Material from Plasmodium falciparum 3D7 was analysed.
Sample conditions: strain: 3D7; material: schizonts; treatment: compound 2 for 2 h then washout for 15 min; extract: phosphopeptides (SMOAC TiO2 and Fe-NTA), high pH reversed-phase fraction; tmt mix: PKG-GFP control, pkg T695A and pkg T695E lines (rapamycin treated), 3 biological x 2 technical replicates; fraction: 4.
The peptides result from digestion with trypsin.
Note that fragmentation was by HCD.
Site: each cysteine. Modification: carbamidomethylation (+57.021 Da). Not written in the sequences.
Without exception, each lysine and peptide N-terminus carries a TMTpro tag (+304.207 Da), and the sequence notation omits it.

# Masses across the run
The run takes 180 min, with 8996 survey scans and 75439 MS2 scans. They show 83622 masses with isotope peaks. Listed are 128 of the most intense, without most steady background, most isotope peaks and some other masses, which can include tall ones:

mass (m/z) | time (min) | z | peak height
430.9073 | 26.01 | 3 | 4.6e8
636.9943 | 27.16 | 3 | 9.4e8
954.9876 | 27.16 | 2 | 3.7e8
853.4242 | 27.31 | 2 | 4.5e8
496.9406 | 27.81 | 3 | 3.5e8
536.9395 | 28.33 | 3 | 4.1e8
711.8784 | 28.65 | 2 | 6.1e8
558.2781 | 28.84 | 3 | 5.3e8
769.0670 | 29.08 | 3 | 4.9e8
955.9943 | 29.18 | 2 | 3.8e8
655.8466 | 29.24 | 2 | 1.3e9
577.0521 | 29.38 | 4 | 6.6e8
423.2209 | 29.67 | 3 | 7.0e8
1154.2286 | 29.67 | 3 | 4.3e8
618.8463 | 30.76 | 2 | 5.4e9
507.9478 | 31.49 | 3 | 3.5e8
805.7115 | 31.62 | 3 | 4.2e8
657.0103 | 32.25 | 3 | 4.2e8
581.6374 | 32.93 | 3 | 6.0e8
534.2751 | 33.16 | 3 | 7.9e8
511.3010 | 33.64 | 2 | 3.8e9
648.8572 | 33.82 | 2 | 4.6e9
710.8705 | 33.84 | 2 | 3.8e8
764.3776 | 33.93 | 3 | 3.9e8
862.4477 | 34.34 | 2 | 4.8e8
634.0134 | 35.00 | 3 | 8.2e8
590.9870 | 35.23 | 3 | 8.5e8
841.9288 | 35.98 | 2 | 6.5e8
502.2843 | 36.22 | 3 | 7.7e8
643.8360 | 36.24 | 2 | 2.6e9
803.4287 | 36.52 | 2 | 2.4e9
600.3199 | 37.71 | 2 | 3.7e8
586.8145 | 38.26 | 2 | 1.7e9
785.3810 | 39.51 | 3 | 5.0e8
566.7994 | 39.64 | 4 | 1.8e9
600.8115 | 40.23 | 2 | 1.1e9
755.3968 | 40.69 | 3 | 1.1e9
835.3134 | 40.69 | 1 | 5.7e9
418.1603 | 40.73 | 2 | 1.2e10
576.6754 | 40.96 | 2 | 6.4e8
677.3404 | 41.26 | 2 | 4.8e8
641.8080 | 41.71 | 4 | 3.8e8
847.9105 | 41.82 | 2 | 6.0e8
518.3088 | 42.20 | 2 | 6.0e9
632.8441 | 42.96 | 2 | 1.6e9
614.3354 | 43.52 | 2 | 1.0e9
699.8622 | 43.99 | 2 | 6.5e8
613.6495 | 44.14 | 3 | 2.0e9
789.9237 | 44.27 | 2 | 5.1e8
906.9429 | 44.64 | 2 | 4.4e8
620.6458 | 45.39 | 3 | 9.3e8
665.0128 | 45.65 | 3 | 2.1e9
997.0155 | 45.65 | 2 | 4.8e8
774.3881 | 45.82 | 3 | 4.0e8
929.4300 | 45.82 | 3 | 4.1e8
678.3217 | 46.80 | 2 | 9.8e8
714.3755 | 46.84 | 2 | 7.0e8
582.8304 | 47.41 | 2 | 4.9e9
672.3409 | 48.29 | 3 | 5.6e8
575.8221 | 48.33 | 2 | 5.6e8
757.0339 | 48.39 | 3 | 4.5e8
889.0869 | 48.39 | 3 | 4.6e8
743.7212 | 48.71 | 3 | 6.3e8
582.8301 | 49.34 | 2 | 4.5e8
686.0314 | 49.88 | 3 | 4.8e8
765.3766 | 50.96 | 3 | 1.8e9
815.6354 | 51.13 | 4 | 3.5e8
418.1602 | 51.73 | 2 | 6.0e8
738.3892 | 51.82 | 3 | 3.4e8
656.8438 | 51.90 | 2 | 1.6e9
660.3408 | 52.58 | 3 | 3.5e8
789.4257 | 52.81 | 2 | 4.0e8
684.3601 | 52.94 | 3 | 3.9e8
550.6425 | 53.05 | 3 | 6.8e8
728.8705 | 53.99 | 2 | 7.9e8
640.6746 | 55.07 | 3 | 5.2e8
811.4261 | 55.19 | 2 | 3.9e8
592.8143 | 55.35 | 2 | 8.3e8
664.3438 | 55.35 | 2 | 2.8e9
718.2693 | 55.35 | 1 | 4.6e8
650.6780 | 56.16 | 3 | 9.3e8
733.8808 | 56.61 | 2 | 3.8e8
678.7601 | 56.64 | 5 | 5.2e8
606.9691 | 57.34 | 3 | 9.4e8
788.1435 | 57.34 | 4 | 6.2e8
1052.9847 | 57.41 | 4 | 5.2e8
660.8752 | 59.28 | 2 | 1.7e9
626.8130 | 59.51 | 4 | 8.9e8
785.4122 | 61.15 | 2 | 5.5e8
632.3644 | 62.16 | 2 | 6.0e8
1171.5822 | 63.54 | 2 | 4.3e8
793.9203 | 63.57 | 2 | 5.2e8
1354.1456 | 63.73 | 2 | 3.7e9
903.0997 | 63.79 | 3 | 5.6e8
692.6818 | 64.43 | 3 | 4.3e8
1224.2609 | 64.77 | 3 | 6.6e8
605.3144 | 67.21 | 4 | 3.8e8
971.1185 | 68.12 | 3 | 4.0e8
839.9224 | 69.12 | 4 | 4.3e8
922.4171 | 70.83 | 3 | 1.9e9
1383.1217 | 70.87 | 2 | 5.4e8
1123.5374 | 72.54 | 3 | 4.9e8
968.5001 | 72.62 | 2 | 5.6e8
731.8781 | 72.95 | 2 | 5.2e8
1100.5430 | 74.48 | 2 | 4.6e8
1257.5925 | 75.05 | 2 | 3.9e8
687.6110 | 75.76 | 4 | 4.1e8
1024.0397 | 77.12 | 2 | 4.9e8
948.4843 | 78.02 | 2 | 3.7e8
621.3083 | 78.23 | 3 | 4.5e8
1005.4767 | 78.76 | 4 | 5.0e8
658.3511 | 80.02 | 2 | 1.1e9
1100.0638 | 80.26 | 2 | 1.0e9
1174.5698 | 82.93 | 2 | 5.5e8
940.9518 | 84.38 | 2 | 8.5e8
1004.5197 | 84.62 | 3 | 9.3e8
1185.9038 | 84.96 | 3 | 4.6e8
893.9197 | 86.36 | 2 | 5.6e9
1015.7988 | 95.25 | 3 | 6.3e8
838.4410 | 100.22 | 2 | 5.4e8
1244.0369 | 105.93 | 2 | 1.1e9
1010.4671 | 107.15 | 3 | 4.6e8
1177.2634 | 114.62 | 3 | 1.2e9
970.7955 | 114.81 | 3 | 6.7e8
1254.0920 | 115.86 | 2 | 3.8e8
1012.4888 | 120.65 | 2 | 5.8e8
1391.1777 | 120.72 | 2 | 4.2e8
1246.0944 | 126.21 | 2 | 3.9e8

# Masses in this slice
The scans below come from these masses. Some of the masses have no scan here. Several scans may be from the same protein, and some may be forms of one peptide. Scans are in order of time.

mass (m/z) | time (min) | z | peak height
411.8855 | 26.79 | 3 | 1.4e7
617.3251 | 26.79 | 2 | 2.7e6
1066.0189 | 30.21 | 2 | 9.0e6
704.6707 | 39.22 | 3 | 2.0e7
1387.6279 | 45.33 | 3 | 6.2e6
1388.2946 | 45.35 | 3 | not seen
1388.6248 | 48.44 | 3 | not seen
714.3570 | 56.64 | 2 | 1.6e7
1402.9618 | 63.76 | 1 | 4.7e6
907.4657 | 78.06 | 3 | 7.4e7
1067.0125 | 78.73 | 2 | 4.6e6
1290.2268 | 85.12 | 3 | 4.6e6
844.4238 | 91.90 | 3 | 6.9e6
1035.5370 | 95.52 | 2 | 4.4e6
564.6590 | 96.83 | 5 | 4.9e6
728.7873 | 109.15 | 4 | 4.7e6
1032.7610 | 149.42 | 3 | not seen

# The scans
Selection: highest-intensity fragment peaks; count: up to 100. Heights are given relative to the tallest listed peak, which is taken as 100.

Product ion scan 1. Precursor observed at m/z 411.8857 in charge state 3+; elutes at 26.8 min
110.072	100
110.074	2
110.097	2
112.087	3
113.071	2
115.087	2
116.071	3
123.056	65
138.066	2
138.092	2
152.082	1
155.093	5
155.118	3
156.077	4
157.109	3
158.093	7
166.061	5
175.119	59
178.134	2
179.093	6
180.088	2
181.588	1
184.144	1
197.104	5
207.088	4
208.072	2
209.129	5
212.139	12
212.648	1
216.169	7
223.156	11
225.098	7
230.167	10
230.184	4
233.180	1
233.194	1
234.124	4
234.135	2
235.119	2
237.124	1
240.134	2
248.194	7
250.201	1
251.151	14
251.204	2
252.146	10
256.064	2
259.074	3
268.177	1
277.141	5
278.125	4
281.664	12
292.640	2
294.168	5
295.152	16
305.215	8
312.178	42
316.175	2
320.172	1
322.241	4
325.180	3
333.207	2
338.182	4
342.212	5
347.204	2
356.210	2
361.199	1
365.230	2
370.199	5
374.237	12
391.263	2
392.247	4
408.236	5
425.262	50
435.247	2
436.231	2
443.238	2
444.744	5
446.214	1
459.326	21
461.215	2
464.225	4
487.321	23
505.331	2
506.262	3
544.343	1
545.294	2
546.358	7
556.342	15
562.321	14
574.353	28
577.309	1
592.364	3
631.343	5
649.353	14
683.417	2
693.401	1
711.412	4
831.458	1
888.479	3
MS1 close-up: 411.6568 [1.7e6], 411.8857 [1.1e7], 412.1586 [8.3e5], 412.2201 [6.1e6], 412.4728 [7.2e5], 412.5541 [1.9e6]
Best candidate: SLS(+79.97)HIHR (confidence 85%); or S(+79.97)LSHIHR (confidence 15%)
These differ only in where the modification sits.
From: Eukaryotic translation initiation factor 4E (PF3D7_0315100, O97266)
Peak labels, taking the likeliest candidate: Imm-H at 110.072, Imm-R-NH3 at 112.087, y1-H2O at 157.109, y1-NH3 at 158.093, y1 at 175.119, int HI-CO at 223.156, int HI at 251.151, y4^2 at 281.664, y2-H2O at 294.168, y2-NH3 at 295.152, intact tag at 305.215, y2 at 312.178, y5-H3PO4^2 at 316.175, b4-H3PO4^2 at 356.210, b1 at 392.247, y3-NH3 at 408.236, y3 at 425.262, b2-H2O at 487.321, b2 at 505.331, y4-NH3 at 545.294, y4 at 562.321, b3-H3PO4 at 574.353, y5-H3PO4 at 631.343, b4-H3PO4 at 711.412

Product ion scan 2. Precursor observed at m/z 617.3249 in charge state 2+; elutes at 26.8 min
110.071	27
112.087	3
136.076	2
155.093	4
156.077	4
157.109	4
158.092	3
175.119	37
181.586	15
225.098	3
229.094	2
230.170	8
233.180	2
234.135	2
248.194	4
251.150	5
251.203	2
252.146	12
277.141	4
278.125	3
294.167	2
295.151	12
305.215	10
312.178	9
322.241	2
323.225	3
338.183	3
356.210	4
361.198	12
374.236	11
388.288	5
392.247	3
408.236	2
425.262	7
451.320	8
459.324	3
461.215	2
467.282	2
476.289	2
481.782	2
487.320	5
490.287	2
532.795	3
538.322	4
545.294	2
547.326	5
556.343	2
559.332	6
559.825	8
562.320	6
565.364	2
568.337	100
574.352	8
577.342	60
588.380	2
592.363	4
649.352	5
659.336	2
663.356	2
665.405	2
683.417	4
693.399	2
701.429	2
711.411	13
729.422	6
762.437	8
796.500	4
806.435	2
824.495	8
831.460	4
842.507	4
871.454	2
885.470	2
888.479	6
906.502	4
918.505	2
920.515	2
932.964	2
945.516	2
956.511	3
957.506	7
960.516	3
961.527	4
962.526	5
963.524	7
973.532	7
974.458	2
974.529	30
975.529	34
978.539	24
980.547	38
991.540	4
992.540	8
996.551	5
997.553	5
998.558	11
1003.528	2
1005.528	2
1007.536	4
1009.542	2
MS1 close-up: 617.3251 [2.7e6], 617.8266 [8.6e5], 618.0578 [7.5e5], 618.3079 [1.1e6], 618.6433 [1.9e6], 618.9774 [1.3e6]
The same neutral mass as scan 1, in a different charge state and at about the same time. A modification may sit on another residue here, which would move the fragments between the two sites. Shared peaks include scan 1's y1, y2, y3 and y4.
Best candidate: S(+79.97)LSHIHR (confidence 99%)
From: Eukaryotic translation initiation factor 4E (PF3D7_0315100, O97266)
Peak labels: Imm-H at 110.071, Imm-R-NH3 at 112.087, y1-H2O at 157.109, y1-NH3 at 158.092, y1 at 175.119, y2-H2O at 294.167, y2-NH3 at 295.151, intact tag at 305.215, y2 at 312.178, int LSH at 338.183, b4-H3PO4^2 at 356.210, y3-NH3 at 408.236, y3 at 425.262, b2-H3PO4 at 487.320, y4-NH3 at 545.294, y4 at 562.320, p-H3PO4^2 at 568.337, b3-H3PO4 at 574.352, y5 at 649.352, b4-H3PO4 at 711.411, y6 at 762.437, b5-H3PO4 at 824.495

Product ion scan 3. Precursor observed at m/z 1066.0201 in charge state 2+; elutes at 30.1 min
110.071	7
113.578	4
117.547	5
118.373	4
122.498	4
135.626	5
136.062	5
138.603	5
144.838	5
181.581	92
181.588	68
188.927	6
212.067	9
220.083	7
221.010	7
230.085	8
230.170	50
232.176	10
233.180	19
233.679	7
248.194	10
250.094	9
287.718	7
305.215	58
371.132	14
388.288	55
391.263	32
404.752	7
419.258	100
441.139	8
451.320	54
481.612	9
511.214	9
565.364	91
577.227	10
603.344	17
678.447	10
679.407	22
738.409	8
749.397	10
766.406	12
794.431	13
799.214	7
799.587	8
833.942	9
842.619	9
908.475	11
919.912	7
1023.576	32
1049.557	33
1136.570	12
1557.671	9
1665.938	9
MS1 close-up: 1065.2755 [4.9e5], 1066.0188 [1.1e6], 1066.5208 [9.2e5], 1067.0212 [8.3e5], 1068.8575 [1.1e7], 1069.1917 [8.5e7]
Best candidate: NPSYNDNNNDNNK (confidence 99%)
From: Cytosolic Fe-S cluster assembly factor NAR1, putative (PF3D7_0614200, C6KSY3)
Peak labels: intact tag at 305.215, a1 at 391.263, b1 at 419.258, y1 at 451.320, y2 at 565.364, int PSYND at 577.227, b3 at 603.344, y3 at 679.407, a4 at 738.409, b4 at 766.406, y4 at 794.431, y5 at 908.475, y7 at 1136.570

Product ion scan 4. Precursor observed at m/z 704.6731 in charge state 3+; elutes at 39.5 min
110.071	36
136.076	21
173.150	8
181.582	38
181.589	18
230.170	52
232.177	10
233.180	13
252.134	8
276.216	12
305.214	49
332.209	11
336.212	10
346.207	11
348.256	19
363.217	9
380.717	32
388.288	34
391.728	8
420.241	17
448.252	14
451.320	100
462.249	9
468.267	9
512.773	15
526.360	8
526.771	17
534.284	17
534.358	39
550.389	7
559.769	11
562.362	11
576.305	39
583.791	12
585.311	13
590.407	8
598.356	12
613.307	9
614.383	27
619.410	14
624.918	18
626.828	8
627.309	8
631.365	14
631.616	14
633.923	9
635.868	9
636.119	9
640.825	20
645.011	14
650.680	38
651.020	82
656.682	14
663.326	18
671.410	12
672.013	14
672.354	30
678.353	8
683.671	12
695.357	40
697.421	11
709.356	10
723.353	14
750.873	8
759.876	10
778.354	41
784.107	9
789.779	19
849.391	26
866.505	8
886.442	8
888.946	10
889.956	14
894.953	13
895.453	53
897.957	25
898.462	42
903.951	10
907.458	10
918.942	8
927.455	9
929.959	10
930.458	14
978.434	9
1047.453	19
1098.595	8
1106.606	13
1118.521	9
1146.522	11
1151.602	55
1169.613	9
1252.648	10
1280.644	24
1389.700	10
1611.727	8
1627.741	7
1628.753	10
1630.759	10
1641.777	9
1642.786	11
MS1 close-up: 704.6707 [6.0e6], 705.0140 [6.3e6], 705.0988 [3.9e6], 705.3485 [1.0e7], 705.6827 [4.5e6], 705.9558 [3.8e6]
Best candidate: not identified

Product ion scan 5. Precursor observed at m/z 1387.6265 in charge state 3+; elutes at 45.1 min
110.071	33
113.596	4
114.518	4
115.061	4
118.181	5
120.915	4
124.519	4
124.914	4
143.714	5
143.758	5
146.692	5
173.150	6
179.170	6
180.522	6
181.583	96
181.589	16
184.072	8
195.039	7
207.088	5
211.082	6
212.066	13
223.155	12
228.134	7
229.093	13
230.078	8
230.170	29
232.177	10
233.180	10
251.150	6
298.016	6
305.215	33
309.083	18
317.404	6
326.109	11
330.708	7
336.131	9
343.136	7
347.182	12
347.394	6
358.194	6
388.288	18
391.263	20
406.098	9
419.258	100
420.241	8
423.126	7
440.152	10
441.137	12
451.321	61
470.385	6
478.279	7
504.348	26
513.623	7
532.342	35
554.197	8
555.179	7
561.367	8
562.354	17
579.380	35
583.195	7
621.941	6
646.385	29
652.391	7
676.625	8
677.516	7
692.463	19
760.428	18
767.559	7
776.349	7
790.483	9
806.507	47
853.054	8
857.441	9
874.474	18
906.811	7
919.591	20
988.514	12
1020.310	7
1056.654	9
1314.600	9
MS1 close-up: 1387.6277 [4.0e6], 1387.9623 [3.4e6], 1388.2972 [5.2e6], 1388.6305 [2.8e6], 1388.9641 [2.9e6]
Best candidate: NINNNNNNDNNNNNDNNNNNNDECHINIQK (confidence 90%)
From: CCR4 domain-containing protein 1, putative (PF3D7_0519500, Q8I3R5)
Peak labels: Imm-H at 110.071, int HI-CO at 223.155, int IN at 228.134, int NN at 229.093, int ND at 230.078, int HI at 251.150, intact tag at 305.215, int NNN at 343.136, a1 at 391.263, b1 at 419.258, y1 at 451.321, int HINI at 478.279, a2 at 504.348, b2 at 532.342, y2-H2O at 561.367, y2-NH3 at 562.354, y2 at 579.380, b3 at 646.385, y3 at 692.463, b4 at 760.428, y4 at 806.507, b5-NH3 at 857.441, b5 at 874.474, y5 at 919.591, b6 at 988.514, y6 at 1056.654, b9-NH3 at 1314.600

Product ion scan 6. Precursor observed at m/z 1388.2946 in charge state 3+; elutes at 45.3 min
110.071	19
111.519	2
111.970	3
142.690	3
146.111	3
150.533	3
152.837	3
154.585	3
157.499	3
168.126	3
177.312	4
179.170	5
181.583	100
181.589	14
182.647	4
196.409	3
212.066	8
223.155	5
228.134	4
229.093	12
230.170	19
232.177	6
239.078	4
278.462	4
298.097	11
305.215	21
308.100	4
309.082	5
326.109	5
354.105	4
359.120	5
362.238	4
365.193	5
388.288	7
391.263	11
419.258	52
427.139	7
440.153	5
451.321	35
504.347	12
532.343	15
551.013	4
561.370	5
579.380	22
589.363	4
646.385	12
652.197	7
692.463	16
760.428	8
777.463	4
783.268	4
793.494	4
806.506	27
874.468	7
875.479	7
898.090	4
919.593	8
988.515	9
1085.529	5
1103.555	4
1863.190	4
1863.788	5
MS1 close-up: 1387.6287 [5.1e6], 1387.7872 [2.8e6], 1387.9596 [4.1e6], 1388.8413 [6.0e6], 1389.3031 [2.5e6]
Best candidate: NINNNNNNDNNNNNDNNNNNNDECHINIQK with an M+2 precursor (confidence 40%); or NINNNNN(+0.98)NDNNNNNDNNNNNNDECHINIQK with an M+1 precursor (confidence 10%); or none of these (confidence 50%)
Deamidation and a 13C precursor both add about 1 Da.
From: CCR4 domain-containing protein 1, putative (PF3D7_0519500, Q8I3R5), if the peptide is right
Peak labels, taking the likeliest candidate: Imm-H at 110.071, int IN at 228.134, int NN at 229.093, int CH at 298.097, intact tag at 305.215, int NDE at 359.120, int HIN at 365.193, a1 at 391.263, b1 at 419.258, int ECH at 427.139, y1 at 451.321, a2 at 504.347, b2 at 532.343, y2-H2O at 561.370, y2 at 579.380, b3 at 646.385, y3 at 692.463, b4 at 760.428, y4 at 806.506, b5 at 874.468, b5 isotope at 875.479, y5 at 919.593, b6 at 988.515, b7-NH3 at 1085.529

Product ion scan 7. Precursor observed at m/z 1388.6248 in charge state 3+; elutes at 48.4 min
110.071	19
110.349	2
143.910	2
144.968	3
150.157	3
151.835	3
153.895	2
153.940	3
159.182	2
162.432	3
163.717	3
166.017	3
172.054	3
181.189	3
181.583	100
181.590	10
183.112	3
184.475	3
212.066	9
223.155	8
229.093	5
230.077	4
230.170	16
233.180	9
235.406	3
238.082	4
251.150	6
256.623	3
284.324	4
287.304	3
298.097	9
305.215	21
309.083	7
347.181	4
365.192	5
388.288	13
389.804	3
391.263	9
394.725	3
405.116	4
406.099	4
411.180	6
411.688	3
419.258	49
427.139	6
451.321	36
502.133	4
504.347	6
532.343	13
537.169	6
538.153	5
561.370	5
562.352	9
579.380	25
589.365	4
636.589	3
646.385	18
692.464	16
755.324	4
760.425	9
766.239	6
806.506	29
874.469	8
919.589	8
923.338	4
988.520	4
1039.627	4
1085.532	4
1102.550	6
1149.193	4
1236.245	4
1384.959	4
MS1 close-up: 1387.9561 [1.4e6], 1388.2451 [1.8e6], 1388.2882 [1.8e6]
Best candidate: NINNNNNNDNNNNNDN(+0.98)NNNNNDECHINIQK with an M+2 precursor (confidence 5%); or NINNNNNNDN(+0.98)NNNNDNNNNNNDECHINIQK with an M+2 precursor (confidence 5%); or NINNNNNNDNNNNN(+0.98)DNNNNNNDECHINIQK with an M+2 precursor (confidence 5%); or NINNNNNNDNN(+0.98)NNNDNNNNNNDECHINIQK with an M+2 precursor (confidence 5%); or none of these (confidence 80%)
From: CCR4 domain-containing protein 1, putative (PF3D7_0519500, Q8I3R5), if the peptide is right
Peak labels, taking the likeliest candidate: Imm-H at 110.071, int HI-CO at 223.155, int NN at 229.093, int ND at 230.077, int HI at 251.150, int CH at 298.097, intact tag at 305.215, int HIN at 365.192, a1 at 391.263, int CHI at 411.180, b1 at 419.258, int ECH at 427.139, y1 at 451.321, a2 at 504.347, b2 at 532.343, y2-H2O at 561.370, y2-NH3 at 562.352, y2 at 579.380, b3 at 646.385, y3 at 692.464, b4 at 760.425, y4 at 806.506, b5 at 874.469, y5 at 919.589, b6 at 988.520, y6-NH3 at 1039.627, b7-NH3 at 1085.532, b7 at 1102.550

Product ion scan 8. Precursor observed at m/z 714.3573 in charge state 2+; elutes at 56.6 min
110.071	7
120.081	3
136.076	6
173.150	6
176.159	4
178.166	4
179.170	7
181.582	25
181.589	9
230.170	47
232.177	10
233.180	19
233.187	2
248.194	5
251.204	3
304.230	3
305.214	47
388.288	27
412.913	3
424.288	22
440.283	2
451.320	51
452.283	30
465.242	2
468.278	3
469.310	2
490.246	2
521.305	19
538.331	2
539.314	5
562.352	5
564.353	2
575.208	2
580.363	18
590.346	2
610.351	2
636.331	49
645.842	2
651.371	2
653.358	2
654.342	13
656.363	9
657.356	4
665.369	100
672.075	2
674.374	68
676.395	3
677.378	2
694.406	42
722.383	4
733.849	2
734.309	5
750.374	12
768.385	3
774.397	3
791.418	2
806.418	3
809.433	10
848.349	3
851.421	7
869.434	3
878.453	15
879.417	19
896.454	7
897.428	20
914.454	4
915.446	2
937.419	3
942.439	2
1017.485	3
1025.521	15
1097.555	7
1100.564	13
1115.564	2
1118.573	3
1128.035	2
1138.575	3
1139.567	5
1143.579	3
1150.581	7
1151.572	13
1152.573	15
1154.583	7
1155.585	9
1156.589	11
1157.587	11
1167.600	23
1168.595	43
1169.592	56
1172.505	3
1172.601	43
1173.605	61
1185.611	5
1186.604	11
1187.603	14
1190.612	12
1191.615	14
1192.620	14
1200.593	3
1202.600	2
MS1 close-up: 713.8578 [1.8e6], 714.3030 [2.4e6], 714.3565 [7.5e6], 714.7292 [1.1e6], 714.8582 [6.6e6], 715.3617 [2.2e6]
Best candidate: GEY(+79.97)GGEK (confidence 95%)
From: EMP1 protein (A0A5P1A0E8)
Peak labels: Imm-Y at 136.076, intact tag at 305.214, y1 at 451.320, y2-H2O at 562.352, y2 at 580.363, p-H3PO4^2 at 665.369, y4-H2O at 676.395, y4-NH3 at 677.378, y4 at 694.406, b3 at 734.309, b5 at 848.349

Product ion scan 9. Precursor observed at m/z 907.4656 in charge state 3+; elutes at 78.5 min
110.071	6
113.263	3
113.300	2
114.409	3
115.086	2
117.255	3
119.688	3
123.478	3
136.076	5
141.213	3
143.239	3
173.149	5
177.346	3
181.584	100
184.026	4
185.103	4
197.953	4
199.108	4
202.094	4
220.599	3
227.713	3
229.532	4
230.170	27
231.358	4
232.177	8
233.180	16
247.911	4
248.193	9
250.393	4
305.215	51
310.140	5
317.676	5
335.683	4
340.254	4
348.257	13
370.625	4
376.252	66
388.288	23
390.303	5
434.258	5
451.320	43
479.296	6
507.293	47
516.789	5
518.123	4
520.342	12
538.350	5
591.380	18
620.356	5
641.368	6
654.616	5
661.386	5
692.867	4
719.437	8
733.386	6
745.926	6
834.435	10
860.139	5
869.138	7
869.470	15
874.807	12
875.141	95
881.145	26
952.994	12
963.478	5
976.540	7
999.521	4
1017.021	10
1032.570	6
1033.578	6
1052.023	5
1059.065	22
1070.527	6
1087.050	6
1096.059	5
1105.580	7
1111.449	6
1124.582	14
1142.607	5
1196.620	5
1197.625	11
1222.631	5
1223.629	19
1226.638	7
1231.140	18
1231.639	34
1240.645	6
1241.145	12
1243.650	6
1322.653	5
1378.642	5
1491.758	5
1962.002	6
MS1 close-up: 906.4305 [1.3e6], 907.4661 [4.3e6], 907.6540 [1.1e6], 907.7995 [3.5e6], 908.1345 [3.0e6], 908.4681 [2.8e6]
Best candidate: no peptide assigned

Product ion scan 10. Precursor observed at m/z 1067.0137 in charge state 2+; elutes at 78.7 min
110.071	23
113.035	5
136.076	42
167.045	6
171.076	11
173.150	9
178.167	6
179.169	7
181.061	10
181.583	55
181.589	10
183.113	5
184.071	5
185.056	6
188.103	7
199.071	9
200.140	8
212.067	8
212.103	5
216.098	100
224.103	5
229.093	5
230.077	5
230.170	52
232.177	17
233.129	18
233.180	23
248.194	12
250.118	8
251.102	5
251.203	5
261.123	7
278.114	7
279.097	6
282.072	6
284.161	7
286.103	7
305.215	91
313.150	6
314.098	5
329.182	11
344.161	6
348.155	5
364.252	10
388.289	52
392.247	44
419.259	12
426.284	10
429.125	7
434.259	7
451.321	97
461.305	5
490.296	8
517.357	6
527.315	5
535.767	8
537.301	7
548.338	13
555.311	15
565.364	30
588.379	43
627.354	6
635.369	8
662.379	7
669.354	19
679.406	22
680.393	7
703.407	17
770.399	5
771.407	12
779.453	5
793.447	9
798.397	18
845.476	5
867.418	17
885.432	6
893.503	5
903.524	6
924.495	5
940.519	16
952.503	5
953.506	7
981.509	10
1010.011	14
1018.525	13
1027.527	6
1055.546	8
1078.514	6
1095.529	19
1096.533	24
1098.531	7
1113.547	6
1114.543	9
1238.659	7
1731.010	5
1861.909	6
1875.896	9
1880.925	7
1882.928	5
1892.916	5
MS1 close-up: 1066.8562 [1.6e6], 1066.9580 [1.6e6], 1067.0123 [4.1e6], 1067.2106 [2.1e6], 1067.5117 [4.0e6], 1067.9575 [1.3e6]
Best candidate: SYNES(+79.97)LDFNNNK (confidence 99%)
From: CCR4 domain-containing protein 1, putative (PF3D7_0519500, Q8I3R5)
Peak labels: Imm-Y at 136.076, intact tag at 305.215, a1 at 364.252, b1 at 392.247, y1 at 451.321, a2 at 527.315, b2-H2O at 537.301, y2-NH3 at 548.338, b2 at 555.311, y2 at 565.364, y3-NH3 at 662.379, b3 at 669.354, y3 at 679.406, a4 at 770.399, y4 at 793.447, b4 at 798.397, b5-H3PO4 at 867.418, y5 at 940.519, y6 at 1055.546, b7-H3PO4 at 1095.529, b7-H3PO4 isotope at 1096.533

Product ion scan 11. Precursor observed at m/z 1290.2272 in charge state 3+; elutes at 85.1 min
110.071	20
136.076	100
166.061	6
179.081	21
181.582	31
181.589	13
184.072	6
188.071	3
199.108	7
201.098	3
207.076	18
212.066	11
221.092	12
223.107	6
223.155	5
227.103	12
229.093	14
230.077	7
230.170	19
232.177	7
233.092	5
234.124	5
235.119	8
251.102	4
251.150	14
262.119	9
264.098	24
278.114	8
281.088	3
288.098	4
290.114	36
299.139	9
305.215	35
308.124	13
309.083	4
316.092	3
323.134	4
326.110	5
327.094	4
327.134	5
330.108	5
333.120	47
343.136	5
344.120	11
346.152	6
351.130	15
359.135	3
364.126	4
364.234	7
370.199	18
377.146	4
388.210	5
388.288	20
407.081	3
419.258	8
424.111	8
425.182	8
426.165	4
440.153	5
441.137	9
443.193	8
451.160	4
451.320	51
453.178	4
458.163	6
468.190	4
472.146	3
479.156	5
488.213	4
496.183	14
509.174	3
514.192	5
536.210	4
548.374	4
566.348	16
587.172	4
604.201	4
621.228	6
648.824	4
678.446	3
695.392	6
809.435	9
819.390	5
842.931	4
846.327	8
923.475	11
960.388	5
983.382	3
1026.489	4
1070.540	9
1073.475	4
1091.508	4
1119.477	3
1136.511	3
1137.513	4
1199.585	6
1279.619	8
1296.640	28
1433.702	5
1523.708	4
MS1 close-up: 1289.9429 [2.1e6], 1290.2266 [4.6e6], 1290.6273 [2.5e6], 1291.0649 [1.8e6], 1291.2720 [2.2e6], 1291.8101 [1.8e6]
Best candidate: no reliable match

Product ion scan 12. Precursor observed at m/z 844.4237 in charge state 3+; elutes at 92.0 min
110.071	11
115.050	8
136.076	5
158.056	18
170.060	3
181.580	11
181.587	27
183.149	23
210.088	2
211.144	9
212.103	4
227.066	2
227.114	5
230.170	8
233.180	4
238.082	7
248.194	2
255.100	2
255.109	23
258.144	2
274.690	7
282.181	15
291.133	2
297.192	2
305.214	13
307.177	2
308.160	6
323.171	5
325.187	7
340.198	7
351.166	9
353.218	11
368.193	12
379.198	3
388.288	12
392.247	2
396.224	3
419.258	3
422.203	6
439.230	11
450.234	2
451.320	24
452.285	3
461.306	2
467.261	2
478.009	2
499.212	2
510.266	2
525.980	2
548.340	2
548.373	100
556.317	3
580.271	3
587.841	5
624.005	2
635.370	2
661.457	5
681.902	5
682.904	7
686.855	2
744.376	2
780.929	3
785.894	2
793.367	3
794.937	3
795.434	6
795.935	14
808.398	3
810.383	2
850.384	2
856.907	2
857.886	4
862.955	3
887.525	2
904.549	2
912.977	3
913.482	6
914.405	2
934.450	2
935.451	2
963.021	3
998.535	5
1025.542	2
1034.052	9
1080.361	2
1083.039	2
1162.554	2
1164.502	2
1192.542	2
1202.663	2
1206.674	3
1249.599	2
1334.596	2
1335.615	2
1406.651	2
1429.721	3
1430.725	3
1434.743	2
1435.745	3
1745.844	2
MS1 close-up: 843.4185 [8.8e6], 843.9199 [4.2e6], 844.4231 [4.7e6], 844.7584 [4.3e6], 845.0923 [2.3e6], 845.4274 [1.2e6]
Best candidate: none found

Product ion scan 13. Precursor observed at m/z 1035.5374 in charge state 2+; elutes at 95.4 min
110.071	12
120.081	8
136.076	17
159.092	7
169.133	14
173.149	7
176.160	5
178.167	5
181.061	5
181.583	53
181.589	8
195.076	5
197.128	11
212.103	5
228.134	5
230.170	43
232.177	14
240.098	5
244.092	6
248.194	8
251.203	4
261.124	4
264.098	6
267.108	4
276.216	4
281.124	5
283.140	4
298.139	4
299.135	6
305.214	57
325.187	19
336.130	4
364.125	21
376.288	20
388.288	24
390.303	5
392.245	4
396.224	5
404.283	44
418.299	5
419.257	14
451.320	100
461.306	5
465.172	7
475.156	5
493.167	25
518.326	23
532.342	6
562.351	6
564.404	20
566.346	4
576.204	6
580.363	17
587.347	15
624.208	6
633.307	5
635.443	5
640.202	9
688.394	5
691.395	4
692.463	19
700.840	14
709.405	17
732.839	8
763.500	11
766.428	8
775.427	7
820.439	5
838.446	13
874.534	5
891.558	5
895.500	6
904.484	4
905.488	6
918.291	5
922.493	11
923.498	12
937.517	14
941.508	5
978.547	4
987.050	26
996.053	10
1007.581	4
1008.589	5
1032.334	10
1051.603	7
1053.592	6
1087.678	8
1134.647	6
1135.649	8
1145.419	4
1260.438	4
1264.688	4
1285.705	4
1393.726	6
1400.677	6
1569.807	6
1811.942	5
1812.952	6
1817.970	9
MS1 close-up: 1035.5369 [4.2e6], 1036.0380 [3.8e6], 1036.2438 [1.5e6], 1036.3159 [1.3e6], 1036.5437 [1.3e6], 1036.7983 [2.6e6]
Best candidate: VNS(+79.97)TSFIVEEEK (confidence 75%); or VNSTS(+79.97)FIVEEEK (confidence 10%); or VNST(+79.97)SFIVEEEK (confidence 10%)
These differ only in where the modification sits.
From: Syntaxin, Qa-SNARE family (PF3D7_1210100, Q8I5U8)
Peak labels, taking the likeliest candidate: Imm-F at 120.081, intact tag at 305.214, a1 at 376.288, b1 at 404.283, y1 at 451.320, b2 at 518.326, y2-H2O at 562.351, y2 at 580.363, b3-H3PO4 at 587.347, b4-H3PO4 at 688.394, y3-H2O at 691.395, y3 at 709.405, b5-H3PO4 at 775.427, y4-H2O at 820.439, y4 at 838.446, b6-H3PO4 at 922.493, b6-H3PO4 isotope at 923.498, y5 at 937.517, b8-H3PO4 at 1134.647, b8-H3PO4 isotope at 1135.649

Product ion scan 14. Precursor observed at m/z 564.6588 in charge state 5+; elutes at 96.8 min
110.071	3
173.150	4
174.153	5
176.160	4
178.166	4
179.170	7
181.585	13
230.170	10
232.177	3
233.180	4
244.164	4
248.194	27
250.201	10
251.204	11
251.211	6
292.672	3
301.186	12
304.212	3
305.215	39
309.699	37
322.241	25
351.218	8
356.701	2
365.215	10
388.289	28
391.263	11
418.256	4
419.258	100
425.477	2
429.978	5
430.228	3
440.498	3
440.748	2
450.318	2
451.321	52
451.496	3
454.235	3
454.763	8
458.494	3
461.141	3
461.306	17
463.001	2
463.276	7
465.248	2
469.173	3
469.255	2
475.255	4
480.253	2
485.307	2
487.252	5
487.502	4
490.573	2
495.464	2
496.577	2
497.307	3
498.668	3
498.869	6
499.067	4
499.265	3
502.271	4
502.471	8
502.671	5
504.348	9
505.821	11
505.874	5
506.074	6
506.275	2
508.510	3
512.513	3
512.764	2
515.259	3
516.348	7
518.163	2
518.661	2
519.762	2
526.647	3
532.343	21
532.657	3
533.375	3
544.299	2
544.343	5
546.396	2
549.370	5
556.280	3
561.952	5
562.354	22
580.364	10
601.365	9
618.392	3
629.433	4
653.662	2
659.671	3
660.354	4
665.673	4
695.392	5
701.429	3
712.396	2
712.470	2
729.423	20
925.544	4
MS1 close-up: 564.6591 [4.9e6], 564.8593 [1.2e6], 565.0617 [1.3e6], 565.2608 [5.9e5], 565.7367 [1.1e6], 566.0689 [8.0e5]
Best candidate: unassigned

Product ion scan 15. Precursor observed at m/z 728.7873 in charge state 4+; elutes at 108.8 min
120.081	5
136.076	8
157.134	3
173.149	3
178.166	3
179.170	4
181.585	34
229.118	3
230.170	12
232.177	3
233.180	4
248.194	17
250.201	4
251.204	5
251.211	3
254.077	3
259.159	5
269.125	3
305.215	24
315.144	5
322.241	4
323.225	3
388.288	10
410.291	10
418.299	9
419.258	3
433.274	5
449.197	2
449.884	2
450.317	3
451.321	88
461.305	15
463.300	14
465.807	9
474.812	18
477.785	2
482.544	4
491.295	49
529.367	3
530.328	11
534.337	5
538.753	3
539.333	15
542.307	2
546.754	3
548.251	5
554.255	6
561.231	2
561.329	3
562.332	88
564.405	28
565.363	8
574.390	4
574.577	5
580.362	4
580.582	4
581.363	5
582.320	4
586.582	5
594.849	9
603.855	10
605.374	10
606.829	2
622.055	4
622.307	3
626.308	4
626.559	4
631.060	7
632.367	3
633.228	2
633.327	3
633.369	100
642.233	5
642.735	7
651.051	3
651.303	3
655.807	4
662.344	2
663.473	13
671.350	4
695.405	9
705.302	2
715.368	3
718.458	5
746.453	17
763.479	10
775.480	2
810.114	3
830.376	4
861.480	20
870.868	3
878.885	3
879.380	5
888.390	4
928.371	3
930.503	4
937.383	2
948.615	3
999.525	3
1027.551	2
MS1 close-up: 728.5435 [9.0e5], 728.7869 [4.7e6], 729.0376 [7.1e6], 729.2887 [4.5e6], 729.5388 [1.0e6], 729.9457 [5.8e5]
Best candidate: not identified

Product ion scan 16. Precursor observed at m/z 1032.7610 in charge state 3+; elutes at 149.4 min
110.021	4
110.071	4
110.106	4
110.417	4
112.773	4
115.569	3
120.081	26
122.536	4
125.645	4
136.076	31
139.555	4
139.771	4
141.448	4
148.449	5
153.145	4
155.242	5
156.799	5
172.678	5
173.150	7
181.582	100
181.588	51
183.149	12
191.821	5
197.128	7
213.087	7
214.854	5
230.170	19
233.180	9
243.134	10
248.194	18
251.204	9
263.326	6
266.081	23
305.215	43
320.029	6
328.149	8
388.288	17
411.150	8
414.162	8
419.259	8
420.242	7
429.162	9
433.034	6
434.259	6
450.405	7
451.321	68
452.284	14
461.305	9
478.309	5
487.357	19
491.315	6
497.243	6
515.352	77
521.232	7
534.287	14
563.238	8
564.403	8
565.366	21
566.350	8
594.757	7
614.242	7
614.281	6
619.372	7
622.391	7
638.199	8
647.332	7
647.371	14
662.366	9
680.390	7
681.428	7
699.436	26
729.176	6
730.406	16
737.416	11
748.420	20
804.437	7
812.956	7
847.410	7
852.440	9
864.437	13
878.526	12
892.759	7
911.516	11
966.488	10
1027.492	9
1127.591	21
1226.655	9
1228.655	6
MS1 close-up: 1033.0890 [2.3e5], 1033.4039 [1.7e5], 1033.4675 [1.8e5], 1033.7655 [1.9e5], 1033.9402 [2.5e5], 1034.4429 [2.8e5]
Best candidate: no peptide assigned

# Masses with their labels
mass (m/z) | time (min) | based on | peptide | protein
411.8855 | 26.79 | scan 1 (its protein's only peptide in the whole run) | SLS(+79.97)HIHR (site uncertain) | Eukaryotic translation initiation factor 4E (O97266) (rests on one peptide)
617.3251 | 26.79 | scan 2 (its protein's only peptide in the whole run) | S(+79.97)LSHIHR | Eukaryotic translation initiation factor 4E (O97266) (rests on one peptide)
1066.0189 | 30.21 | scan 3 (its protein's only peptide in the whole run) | NPSYNDNNNDNNK | Cytosolic Fe-S cluster assembly factor NAR1, putative (C6KSY3) (rests on one peptide)
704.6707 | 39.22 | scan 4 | unknown | -
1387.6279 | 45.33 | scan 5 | NINNNNNNDNNNNNDNNNNNNDECHINIQK | CCR4 domain-containing protein 1, putative (Q8I3R5)
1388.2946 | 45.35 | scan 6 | NINNNNNNDNNNNNDNNNNNNDECHINIQK with an M+2 precursor (only a guess) | CCR4 domain-containing protein 1, putative (Q8I3R5), if the peptide is right
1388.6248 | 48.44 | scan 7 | NINNNNNNDNNNNNDN(+0.98)NNNNNDECHINIQK with an M+2 precursor (only a guess) | CCR4 domain-containing protein 1, putative (Q8I3R5), if the peptide is right
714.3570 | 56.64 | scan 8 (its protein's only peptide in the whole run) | GEY(+79.97)GGEK | EMP1 protein (A0A5P1A0E8) (rests on one peptide)
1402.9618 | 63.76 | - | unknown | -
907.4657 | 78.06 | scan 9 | unknown | -
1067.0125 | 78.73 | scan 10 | SYNES(+79.97)LDFNNNK | CCR4 domain-containing protein 1, putative (Q8I3R5)
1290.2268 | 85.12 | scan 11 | unknown | -
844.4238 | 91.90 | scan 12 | unknown | -
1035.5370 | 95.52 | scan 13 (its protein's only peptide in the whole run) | VNS(+79.97)TSFIVEEEK (site uncertain) | Syntaxin, Qa-SNARE family (Q8I5U8) (rests on one peptide)
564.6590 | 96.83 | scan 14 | unknown | -
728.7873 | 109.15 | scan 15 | unknown | -
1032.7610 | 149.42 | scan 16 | unknown | -

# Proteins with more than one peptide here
- Scans 5 and 10: 2 peptides of CCR4 domain-containing protein 1, putative (PF3D7_0519500, Q8I3R5). These scans cover residues 1099-1128 and 1682-1693 of its 2488 residues. Scans 6 and 7 may belong here too.